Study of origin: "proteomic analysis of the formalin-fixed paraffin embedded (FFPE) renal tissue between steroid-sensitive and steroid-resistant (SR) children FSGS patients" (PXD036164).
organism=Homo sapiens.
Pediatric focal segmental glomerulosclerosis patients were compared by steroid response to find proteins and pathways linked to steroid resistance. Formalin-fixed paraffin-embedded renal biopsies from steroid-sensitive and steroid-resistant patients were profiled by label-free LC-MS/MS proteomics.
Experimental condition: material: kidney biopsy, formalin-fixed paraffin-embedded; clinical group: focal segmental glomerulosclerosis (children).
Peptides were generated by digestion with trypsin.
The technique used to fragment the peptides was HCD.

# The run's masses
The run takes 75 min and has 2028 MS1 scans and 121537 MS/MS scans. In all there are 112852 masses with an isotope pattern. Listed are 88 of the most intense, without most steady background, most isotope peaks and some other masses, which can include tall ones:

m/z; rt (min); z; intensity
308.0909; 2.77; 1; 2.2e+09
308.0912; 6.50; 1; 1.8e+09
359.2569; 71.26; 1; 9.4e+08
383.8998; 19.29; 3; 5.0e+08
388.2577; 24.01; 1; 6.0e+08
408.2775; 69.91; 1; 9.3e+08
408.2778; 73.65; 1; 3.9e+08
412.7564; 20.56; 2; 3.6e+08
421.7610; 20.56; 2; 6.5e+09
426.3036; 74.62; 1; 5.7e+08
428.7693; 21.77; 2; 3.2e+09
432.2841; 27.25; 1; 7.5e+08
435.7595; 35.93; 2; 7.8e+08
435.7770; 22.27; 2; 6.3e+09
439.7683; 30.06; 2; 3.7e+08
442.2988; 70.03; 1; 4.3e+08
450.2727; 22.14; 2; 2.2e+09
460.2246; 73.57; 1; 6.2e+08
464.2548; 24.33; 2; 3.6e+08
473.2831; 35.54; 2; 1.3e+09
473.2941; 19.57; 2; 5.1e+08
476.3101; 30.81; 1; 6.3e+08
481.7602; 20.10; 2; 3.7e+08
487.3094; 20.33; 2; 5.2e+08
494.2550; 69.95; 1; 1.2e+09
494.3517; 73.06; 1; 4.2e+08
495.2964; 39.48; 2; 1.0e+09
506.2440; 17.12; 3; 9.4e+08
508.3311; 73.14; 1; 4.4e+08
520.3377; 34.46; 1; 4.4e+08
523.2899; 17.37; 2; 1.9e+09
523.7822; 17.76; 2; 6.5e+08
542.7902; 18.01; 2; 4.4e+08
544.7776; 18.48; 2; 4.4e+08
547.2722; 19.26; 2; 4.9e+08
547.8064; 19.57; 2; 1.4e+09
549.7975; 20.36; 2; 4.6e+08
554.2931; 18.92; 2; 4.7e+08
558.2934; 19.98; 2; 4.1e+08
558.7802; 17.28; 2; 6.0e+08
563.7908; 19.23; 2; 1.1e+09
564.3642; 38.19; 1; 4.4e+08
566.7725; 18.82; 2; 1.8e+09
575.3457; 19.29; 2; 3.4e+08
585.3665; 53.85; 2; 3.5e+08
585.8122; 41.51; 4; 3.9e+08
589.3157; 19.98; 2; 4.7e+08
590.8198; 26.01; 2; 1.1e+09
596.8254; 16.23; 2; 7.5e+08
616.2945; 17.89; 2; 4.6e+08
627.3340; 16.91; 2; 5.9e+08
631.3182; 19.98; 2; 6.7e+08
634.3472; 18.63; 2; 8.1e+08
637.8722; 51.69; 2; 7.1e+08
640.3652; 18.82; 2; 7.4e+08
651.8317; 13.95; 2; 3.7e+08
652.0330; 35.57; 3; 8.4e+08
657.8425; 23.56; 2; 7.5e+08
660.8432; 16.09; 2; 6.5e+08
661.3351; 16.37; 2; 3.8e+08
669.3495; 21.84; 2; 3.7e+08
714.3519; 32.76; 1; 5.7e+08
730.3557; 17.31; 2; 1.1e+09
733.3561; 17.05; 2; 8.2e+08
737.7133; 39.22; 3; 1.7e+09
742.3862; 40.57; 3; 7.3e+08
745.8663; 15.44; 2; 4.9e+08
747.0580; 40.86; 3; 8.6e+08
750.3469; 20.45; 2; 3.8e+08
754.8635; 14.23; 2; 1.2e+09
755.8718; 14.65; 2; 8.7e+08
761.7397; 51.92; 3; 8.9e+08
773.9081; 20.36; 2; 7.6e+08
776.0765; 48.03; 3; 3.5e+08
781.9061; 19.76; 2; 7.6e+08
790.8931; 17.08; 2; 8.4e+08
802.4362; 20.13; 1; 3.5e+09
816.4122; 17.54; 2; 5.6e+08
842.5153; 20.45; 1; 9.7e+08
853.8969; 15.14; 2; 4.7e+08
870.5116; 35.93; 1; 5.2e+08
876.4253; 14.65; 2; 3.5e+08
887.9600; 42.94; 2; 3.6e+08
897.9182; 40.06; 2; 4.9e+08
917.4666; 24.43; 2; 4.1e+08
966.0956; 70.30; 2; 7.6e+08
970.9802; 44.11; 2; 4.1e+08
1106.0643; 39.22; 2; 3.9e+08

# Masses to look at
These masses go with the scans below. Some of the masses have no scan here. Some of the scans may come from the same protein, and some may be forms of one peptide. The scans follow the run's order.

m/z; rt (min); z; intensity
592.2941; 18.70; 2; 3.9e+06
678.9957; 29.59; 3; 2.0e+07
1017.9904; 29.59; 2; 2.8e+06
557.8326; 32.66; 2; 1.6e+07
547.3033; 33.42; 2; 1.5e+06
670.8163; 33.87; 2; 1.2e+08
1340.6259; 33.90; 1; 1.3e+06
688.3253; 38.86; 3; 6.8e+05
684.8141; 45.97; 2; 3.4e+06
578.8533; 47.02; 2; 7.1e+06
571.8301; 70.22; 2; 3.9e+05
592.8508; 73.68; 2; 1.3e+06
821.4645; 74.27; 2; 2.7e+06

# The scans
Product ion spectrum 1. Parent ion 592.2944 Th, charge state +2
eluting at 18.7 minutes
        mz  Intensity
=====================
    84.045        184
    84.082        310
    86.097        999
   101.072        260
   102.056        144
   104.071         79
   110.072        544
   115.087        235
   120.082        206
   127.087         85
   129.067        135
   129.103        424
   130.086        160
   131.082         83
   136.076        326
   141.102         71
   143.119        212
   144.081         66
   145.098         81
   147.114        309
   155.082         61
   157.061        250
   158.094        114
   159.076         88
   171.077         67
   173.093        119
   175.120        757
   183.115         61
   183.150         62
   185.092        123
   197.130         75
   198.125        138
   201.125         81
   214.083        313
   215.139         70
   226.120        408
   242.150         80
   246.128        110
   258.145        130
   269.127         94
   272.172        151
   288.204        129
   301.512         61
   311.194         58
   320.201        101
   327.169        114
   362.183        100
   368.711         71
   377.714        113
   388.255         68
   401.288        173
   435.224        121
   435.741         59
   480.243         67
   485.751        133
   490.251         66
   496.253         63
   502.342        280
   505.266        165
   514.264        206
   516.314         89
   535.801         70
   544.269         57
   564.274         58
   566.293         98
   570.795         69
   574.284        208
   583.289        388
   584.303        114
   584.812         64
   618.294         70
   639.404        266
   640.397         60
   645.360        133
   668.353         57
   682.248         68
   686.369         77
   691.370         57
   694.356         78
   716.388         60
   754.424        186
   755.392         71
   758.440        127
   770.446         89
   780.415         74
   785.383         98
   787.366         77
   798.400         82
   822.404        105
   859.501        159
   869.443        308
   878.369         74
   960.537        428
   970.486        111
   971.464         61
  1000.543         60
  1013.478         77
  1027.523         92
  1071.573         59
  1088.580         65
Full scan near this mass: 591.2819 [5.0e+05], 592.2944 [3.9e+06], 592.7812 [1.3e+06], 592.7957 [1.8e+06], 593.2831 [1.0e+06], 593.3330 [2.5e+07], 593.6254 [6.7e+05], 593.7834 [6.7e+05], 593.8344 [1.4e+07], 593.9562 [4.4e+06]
Ranking:
1) [+27.9949]-GAGTDDHTLIR 0.85
From: Annexin A5 (ANXA5, P08758)
Peak annotations: 86.097 imm. L/I; 175.120 y1; 110.072 imm. H; 583.289 prec-H2O²⁺; 214.083 b3; 869.443 y7; 502.342 y4; 639.404 y5; 157.061 b2; 514.264 y9²⁺; 754.424 y6; 401.288 y3; 505.266 y9-H2O²⁺; 129.067 a2; 485.751 y8²⁺; 288.204 y2; 435.224 y7²⁺; 158.094 y1-NH3; 377.714 y6²⁺; 970.486 y8; 320.201 y5²⁺; 1027.523 y9; 159.076 internal-GT; 131.082 internal-GT-CO; 197.130 internal-TL-H2O; 878.369 b9-H2O; 368.711 y6-H2O²⁺; 215.139 internal-TL; 682.248 b7; 311.194 y5-H2O²⁺

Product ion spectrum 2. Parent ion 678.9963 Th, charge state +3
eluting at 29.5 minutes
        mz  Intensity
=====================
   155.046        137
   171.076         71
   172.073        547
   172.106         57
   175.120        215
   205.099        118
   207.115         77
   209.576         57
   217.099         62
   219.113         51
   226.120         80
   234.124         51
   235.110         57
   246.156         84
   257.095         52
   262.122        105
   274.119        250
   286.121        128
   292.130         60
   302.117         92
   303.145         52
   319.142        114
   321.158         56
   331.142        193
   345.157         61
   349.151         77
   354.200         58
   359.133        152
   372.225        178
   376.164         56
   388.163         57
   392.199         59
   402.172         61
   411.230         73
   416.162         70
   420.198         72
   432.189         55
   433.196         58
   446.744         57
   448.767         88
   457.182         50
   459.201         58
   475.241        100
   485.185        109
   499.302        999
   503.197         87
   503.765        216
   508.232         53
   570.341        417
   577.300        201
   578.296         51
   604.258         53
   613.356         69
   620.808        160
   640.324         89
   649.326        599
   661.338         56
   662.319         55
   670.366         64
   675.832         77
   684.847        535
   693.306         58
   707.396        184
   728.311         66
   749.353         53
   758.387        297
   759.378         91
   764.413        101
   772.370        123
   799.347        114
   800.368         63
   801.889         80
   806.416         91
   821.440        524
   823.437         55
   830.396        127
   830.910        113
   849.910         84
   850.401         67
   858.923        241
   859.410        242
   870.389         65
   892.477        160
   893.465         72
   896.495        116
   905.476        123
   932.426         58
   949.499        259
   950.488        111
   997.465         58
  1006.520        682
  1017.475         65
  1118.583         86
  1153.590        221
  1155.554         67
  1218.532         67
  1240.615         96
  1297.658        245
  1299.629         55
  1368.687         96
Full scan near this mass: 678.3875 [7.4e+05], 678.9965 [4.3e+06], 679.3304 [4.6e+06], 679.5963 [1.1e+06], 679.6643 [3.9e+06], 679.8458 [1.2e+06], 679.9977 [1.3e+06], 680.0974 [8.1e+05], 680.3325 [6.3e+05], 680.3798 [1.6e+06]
Ranking:
1) GNFGGSFAGSFGGAGGHAPGVAR 0.99
From: Heterogeneous nuclear ribonucleoprotein M (HNRNPM, P52272)
Peak annotations: 499.302 y5; 1006.520 y12; 649.326 y15²⁺; 172.073 b2; 684.847 y16²⁺; 821.440 y9; 570.341 y6; 758.387 y17²⁺; 949.499 y11; 274.119 internal-GSF-H2O; 1297.658 y15; 858.923 y20²⁺; 1153.590 y13; 503.765 y12²⁺; 175.120 y1; 577.300 y13²⁺; 707.396 y7; 620.808 y14²⁺; 892.477 y10; 359.133 b4-NH3; 155.046 b2-NH3; 830.396 y19²⁺; 205.099 internal-FG; 319.142 b3; 262.122 internal-NF; 764.413 y8; 1240.615 y14; 1368.687 y16; 302.117 b3-NH3; 640.324 y15-H2O²⁺; 503.197 b6-NH3; 246.156 y2; 849.910 y20-H2O²⁺; 801.889 y18²⁺; 226.120 internal-APG; 349.151 internal-FGGS; 675.832 y16-H2O²⁺; 207.115 internal-SF-CO; 411.230 y9²⁺; 416.162 b5-NH3; 850.401 y20-NH3²⁺; 217.099 internal-SF-H2O; 292.130 internal-GSF; 354.200 y7²⁺; 235.110 internal-SF; 446.744 y10²⁺; 376.164 b4; 219.113 internal-FA; 234.124 internal-NF-CO

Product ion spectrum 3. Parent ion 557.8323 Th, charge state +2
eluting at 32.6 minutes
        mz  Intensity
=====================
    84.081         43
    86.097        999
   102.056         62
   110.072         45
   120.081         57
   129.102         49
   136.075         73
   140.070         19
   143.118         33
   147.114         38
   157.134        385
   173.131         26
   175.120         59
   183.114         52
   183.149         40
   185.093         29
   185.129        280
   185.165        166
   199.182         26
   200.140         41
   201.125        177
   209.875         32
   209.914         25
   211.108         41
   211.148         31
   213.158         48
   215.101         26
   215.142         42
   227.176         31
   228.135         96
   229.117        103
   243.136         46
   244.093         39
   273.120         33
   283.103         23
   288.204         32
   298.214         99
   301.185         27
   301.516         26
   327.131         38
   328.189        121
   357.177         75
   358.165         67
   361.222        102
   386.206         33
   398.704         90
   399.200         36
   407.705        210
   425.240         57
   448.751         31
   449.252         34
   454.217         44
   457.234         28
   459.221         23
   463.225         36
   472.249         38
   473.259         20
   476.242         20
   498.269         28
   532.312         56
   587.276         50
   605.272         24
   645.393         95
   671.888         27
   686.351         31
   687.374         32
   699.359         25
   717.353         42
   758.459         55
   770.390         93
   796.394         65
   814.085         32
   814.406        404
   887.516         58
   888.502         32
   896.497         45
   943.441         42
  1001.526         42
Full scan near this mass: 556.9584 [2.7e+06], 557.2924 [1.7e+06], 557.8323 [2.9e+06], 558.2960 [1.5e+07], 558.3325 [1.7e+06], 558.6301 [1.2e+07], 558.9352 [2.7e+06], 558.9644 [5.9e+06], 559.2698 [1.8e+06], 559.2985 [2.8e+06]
Ranking:
1) INEILSNALK 0.95
From: Heterogeneous nuclear ribonucleoprotein M (HNRNPM, P52272)
Peak annotations: 86.097 imm. L/I; 228.135 b2; 645.393 y6; 357.177 b3; 102.056 imm. E; 887.516 y8; 532.312 y5; 129.102 y1-H2O; 84.081 imm. K-NH3; 211.108 b2-NH3; 200.140 a2; 147.114 y1; 273.120 internal-SNA; 386.206 internal-LSNA

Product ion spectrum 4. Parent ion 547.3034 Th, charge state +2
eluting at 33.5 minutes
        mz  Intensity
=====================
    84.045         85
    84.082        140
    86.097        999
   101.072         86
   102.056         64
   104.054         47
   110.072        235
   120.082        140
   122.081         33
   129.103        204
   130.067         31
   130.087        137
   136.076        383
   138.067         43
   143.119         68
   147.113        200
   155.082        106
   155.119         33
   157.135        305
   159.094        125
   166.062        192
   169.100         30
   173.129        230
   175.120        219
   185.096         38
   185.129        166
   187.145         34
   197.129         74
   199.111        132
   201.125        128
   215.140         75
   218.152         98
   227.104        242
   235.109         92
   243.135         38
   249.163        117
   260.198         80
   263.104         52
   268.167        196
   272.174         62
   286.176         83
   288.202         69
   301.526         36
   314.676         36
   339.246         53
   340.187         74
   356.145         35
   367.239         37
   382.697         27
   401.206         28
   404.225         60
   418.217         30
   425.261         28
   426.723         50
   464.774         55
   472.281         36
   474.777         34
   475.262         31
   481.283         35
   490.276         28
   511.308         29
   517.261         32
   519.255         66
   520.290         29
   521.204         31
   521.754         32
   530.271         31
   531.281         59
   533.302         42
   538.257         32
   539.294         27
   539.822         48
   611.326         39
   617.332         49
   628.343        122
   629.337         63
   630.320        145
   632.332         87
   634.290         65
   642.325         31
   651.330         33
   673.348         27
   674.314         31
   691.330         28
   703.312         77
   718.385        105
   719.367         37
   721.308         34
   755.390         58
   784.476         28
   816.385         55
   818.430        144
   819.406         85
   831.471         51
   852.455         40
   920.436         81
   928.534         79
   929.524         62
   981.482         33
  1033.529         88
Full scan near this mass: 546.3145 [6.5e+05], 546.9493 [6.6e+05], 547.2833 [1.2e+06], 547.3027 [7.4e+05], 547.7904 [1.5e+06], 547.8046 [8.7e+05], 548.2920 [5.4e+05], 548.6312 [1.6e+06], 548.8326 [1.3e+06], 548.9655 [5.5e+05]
Ranking:
1) [+27.9949]-HPEELSLLK 0.75
From: Fermitin family homolog 2 (FERMT2, Q96AC1), if the peptide is right
Peak annotations: 86.097 imm. L/I; 110.072 imm. H; 129.103 y1-H2O; 147.113 y1; 166.062 b1; 84.082 imm. K-NH3; 130.087 y1-NH3; 84.045 imm. E-H2O; 260.198 y2; 928.534 y8; 703.312 b6-H2O; 634.290 b5; 102.056 imm. E; 464.774 y8²⁺; 816.385 b7-H2O; 831.471 y7; 138.067 a1; 356.145 internal-PEE; 721.308 b6; 521.204 b4

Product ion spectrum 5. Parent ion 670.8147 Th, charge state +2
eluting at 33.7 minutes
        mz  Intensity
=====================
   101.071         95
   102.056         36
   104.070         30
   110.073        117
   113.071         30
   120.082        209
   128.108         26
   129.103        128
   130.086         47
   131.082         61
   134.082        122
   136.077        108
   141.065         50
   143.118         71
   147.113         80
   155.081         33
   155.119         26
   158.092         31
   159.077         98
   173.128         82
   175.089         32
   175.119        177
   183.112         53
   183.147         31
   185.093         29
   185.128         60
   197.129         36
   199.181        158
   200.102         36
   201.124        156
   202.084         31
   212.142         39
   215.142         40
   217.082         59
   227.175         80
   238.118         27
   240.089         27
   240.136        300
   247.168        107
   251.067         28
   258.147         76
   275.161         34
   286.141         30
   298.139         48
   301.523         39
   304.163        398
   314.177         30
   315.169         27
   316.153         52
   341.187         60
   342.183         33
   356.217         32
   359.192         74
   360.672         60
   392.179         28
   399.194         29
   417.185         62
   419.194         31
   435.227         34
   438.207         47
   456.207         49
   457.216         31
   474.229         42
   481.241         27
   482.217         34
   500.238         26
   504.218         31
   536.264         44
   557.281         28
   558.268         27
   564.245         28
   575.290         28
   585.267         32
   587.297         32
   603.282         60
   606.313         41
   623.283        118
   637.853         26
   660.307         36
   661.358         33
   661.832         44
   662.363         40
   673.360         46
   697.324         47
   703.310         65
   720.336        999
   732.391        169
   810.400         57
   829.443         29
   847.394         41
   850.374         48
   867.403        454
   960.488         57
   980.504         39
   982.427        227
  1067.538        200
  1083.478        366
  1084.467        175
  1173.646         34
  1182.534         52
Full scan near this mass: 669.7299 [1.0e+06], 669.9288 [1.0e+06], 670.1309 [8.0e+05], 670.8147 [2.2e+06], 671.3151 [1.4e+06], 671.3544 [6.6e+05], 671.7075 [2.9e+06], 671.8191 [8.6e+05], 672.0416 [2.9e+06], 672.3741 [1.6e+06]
Ranking:
1) GTVTDFPGFDER 0.99
From: Annexin A5 (ANXA5, P08758)
Peak annotations: 720.336 y6; 867.403 y7; 304.163 y2; 1083.478 y9; 240.136 b3-H2O; 982.427 y8; 120.082 imm. F; 175.119 y1; 201.124 internal-TV; 623.283 y5; 159.077 b2; 173.128 internal-TV-CO; 258.147 b3; 359.192 b4; 703.310 y6-NH3; 131.082 a2; 360.672 y6²⁺; 603.282 b6-H2O; 341.187 b4-H2O; 217.082 internal-TD; 183.112 internal-TV-H2O; 1182.534 y10; 316.153 internal-VTD; 141.065 b2-H2O; 456.207 b5-H2O; 298.139 internal-VTD-H2O; 850.374 y7-NH3; 102.056 imm. E; 155.081 internal-PG; 158.092 y1-NH3; 419.194 y3

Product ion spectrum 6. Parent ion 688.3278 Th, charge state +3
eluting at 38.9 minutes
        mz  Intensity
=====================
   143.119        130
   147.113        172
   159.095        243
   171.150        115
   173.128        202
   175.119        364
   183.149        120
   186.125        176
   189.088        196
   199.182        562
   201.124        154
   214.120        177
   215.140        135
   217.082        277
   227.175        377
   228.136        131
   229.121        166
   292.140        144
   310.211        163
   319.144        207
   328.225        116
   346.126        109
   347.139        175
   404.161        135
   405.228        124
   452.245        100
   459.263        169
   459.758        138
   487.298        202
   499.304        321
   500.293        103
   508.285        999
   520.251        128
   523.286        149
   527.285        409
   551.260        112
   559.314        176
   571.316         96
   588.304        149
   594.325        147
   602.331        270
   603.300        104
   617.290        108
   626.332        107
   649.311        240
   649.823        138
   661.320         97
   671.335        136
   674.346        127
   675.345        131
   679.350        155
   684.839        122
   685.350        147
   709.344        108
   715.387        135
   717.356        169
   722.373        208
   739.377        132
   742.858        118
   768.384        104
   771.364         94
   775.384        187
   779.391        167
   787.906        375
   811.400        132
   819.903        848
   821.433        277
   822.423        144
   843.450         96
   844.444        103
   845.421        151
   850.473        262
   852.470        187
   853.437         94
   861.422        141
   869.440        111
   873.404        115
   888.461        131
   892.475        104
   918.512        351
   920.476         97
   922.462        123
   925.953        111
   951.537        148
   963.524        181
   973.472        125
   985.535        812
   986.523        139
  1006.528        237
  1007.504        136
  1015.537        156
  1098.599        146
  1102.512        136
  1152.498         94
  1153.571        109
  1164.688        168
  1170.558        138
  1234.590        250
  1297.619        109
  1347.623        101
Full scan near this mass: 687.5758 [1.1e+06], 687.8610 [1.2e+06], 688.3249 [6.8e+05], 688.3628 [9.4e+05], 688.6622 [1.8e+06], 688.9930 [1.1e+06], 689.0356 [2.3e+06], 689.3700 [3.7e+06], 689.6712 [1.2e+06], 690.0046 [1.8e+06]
Ranking:
1) [+27.9949]-GNFGGSFAGSFGGAGGHAPGVAR 0.40
From: Heterogeneous nuclear ribonucleoprotein M (HNRNPM, P52272), if the peptide is right
Peak annotations: 175.119 y1; 499.304 y5; 821.433 y9; 649.311 y15²⁺; 1006.528 y12; 319.144 a3; 347.139 b3; 404.161 b4; 684.839 y16²⁺; 1153.571 y13; 1297.619 y15; 892.475 y10

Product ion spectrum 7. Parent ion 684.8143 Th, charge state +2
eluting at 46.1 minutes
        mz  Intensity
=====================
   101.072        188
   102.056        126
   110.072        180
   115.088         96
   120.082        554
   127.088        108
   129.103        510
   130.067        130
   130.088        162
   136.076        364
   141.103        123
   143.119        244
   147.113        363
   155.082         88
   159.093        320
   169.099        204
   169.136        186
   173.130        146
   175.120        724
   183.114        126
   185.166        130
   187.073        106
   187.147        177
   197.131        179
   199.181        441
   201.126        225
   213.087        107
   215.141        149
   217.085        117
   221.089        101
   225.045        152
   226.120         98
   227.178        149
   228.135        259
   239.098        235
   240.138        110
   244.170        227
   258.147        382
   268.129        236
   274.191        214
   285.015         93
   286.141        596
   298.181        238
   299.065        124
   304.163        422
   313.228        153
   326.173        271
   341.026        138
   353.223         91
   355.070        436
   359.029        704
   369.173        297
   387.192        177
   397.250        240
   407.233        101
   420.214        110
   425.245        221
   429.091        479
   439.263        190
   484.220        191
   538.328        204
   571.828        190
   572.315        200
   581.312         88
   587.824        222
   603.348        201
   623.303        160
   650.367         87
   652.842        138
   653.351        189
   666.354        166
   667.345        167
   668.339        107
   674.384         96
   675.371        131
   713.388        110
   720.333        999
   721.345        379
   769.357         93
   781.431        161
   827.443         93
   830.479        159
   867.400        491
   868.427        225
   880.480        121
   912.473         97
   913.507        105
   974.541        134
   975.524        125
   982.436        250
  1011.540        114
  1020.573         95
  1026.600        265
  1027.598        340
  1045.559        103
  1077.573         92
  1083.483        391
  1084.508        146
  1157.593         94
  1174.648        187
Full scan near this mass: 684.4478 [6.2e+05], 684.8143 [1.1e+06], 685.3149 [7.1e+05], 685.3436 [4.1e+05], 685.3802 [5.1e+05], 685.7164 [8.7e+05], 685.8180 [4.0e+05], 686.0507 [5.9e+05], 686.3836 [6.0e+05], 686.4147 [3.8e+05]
Against scan 5, the neutral mass is about 28.00 Da heavier. The peaks in common include scan 5's y1, y2, y6, y7, y8 and y9. Moved by the same mass: scan 5's b2 to 187.073, b3 to 286.141, b4 to 387.192.
Ranking:
1) [+27.9949]-GTVTDFPGFDER 0.85
From: Annexin A5 (ANXA5, P08758)
Peak annotations: 720.333 y6; 175.120 y1; 286.141 b3; 120.082 imm. F; 867.400 y7; 304.163 y2; 1083.483 y9; 258.147 a3; 369.173 b4-H2O; 982.436 y8; 268.129 b3-H2O; 387.192 b4; 102.056 imm. E; 187.073 b2

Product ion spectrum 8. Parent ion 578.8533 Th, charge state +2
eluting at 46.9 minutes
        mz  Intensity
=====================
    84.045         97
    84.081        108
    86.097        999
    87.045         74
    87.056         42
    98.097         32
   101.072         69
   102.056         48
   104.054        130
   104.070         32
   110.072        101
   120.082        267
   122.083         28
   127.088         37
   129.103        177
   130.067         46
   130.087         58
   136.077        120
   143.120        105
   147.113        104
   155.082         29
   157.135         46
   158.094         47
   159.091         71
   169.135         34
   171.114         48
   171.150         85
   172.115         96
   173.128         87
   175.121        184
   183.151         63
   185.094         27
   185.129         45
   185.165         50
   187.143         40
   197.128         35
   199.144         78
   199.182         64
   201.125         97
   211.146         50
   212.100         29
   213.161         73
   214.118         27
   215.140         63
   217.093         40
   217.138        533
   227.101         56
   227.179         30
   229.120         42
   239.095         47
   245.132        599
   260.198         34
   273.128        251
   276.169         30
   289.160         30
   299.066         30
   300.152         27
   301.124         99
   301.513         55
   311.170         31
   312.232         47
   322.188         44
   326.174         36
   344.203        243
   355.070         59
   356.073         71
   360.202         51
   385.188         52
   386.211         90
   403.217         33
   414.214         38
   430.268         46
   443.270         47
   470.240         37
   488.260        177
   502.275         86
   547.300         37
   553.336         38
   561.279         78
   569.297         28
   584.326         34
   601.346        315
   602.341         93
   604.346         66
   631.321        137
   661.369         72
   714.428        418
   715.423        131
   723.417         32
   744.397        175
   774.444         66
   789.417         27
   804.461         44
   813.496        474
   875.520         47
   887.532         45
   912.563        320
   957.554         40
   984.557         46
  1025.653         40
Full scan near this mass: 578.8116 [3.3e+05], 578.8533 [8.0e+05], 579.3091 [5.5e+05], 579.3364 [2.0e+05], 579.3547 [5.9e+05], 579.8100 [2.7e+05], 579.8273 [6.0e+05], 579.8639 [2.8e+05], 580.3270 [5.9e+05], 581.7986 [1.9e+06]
Ranking:
1) MLVVLLQANR 0.99
From: Annexin A5 (ANXA5, P08758)
Peak annotations: 86.097 imm. L/I; 245.132 b2; 217.138 a2; 813.496 y7; 714.428 y6; 912.563 y8; 601.346 y5; 344.203 b3; 175.121 y1; 488.260 y4; 104.054 imm. M; 84.045 imm. Q-NH3; 171.150 internal-VV-CO; 199.144 internal-VV; 213.161 internal-LV; 101.072 imm. Q; 360.202 y3; 185.165 internal-LV-CO; 312.232 internal-LVV; 158.094 y1-NH3; 443.270 b4; 87.056 imm. N; 1025.653 y9; 584.326 y5-NH3; 289.160 y2

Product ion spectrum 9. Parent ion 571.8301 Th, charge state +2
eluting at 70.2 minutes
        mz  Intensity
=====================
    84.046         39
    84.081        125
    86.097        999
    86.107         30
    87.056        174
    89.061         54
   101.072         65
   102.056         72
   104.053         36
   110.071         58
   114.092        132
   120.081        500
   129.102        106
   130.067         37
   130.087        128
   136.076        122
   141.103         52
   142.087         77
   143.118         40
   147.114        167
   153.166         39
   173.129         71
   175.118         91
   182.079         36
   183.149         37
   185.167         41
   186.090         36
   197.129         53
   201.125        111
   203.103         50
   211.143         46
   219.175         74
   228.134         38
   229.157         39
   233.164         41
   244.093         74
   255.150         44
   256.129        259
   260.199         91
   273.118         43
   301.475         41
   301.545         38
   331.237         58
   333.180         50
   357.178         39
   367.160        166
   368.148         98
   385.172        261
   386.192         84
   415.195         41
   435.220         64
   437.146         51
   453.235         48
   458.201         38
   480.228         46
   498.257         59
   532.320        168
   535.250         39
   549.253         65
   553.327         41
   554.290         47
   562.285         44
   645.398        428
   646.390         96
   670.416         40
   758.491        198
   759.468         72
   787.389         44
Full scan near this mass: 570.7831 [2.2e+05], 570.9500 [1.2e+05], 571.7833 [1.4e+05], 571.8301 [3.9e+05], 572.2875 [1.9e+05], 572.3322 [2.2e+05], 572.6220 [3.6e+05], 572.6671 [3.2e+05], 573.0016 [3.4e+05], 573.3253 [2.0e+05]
Against scan 3, this peptide measures about 28.00 Da heavier. The peaks in common include that scan's y1, y5 and y6. Shifted by that mass: scan 3's b2 to 256.129, b3 to 385.172.
Ranking:
1) [+27.9949]-INEILSNALK 0.90
From: Heterogeneous nuclear ribonucleoprotein M (HNRNPM, P52272)
Peak annotations: 86.097 imm. L/I; 645.398 y6; 385.172 b3; 256.129 b2; 758.491 y7; 87.056 imm. N; 532.320 y5; 147.114 y1; 367.160 b3-H2O; 114.092 a1; 130.087 y1-NH3; 84.081 imm. K-NH3; 201.125 internal-LS; 129.102 y1-H2O; 368.148 b3-NH3; 260.199 y2; 142.087 b1; 244.093 internal-NE; 102.056 imm. E; 173.129 internal-LS-CO; 498.257 b4; 331.237 y3; 84.046 imm. E-H2O; 357.178 a3; 228.134 a2; 186.090 internal-NA

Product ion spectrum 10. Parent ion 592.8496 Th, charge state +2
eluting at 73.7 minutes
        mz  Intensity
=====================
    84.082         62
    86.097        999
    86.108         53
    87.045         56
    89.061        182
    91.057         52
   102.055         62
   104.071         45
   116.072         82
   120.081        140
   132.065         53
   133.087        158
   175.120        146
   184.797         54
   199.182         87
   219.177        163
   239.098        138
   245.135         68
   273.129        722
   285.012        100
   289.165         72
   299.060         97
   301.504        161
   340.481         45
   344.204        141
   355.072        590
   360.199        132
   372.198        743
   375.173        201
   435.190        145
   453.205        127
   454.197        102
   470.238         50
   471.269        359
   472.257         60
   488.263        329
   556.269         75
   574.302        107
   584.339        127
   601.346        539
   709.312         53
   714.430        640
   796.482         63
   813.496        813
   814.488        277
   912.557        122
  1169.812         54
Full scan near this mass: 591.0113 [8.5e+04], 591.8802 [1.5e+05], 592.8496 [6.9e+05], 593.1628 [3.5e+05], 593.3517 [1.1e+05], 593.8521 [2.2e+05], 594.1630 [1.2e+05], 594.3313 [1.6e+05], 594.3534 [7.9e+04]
Against scan 8, the neutral mass is about 27.99 Da heavier. The peaks in common include scan 8's y1, y2, y3, y4, y5, y6, y7 and y8. Shifted by that mass: that scan's b2 to 273.129, b3 to 372.198, b4 to 471.269.
Ranking:
1) [+27.9949]-MLVVLLQANR 0.85
From: Annexin A5 (ANXA5, P08758)
Peak annotations: 86.097 imm. L/I; 813.496 y7; 372.198 b3; 273.129 b2; 714.430 y6; 601.346 y5; 471.269 b4; 488.263 y4; 175.120 y1; 344.204 a3; 360.199 y3; 584.339 b5; 912.557 y8; 289.165 y2; 245.135 a2; 796.482 y7-NH3

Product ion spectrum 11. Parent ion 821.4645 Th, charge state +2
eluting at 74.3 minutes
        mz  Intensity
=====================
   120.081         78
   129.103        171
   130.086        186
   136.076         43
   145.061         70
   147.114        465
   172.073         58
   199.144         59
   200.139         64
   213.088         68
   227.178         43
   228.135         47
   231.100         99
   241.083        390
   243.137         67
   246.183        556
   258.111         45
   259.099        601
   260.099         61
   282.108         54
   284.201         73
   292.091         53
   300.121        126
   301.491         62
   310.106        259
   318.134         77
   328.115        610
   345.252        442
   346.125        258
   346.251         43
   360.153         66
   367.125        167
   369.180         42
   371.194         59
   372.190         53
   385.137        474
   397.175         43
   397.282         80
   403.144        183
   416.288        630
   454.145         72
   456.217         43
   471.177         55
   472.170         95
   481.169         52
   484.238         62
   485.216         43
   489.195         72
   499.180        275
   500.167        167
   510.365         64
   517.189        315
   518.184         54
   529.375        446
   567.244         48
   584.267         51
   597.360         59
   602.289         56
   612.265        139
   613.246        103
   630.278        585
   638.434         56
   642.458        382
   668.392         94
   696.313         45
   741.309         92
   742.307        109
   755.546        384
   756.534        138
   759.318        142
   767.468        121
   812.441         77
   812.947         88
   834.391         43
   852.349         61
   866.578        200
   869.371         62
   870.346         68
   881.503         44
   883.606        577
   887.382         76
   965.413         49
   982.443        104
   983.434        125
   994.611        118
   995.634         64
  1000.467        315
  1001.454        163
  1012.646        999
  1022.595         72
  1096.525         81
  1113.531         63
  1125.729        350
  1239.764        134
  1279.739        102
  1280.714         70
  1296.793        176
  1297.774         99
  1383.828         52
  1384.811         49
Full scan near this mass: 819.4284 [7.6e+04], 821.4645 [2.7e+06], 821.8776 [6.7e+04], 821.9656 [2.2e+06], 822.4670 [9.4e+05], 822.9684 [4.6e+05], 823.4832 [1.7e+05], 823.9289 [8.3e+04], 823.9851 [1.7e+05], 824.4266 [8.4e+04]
Ranking:
1) [+27.9949]-ETSGNLEQLLLAVVK 0.40
2) ET[+27.9949]SGNLEQLLLAVVK 0.30
From: Annexin A5 (ANXA5, P08758), if the peptide is right
Peak annotations, taking the likeliest candidate: 1012.646 y9; 416.288 y4; 328.115 b3-H2O; 259.099 b2; 630.278 b6; 883.606 y8; 246.183 y2; 385.137 b4-H2O; 147.114 y1; 529.375 y5; 345.252 y3; 241.083 b2-H2O; 755.546 y7; 642.458 y6; 1125.729 y10; 1000.467 b9; 517.189 b5; 499.180 b5-H2O; 346.125 b3; 866.578 y8-NH3; 130.086 y1-NH3; 403.144 b4; 1296.793 y12; 129.103 y1-H2O; 500.167 b5-NH3; 759.318 b7; 612.265 b6-H2O; 1239.764 y11; 983.434 b9-NH3; 982.443 b9-H2O; 613.246 b6-NH3; 231.100 a2; 741.309 b7-H2O; 812.947 prec-NH3²⁺; 1096.525 b10-NH3; 397.282 internal-LLAV; 318.134 a3; 887.382 b8; 284.201 internal-LAV; 489.195 a5; 145.061 internal-SG; 870.346 b8-NH3; 243.137 internal-LE; 360.153 internal-TSGN; 995.634 y9-NH3; 200.139 internal-NL-CO; 869.371 b8-H2O; 371.194 internal-LEQ; 199.144 internal-VV; 172.073 internal-GN; 372.190 internal-SGNL; 1383.828 y13; 228.135 internal-NL; 258.111 internal-EQ; 227.178 internal-LL

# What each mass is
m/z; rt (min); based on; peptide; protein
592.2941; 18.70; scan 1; [+27.9949]-GAGTDDHTLIR; ANXA5
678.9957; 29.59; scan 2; GNFGGSFAGSFGGAGGHAPGVAR; HNRNPM
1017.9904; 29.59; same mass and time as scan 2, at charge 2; GNFGGSFAGSFGGAGGHAPGVAR; HNRNPM
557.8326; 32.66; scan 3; INEILSNALK; HNRNPM
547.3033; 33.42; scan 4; [+27.9949]-HPEELSLLK (uncertain); FERMT2, if the peptide is right
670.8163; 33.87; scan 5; GTVTDFPGFDER; ANXA5
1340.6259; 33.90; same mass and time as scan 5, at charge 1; GTVTDFPGFDER; ANXA5
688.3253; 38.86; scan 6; [+27.9949]-GNFGGSFAGSFGGAGGHAPGVAR (only a guess); HNRNPM, if the peptide is right
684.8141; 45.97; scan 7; [+27.9949]-GTVTDFPGFDER; ANXA5
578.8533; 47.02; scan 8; MLVVLLQANR; ANXA5
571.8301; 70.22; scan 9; [+27.9949]-INEILSNALK; HNRNPM
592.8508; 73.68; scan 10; [+27.9949]-MLVVLLQANR; ANXA5
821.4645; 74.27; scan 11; [+27.9949]-ETSGNLEQLLLAVVK (only a guess); ANXA5, if the peptide is right

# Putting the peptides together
- Scans 1, 5, 7, 8 and 10: 3 peptides of Annexin A5 (ANXA5, P08758). These scans cover residues 7-18, 152-161 and 261-271 of its 320 residues. Scan 11 may belong here too.
- Scans 2, 3 and 9: 2 peptides of Heterogeneous nuclear ribonucleoprotein M (HNRNPM, P52272). These scans cover residues 372-381 and 628-650 of its 730 residues. Scan 6 may belong here too.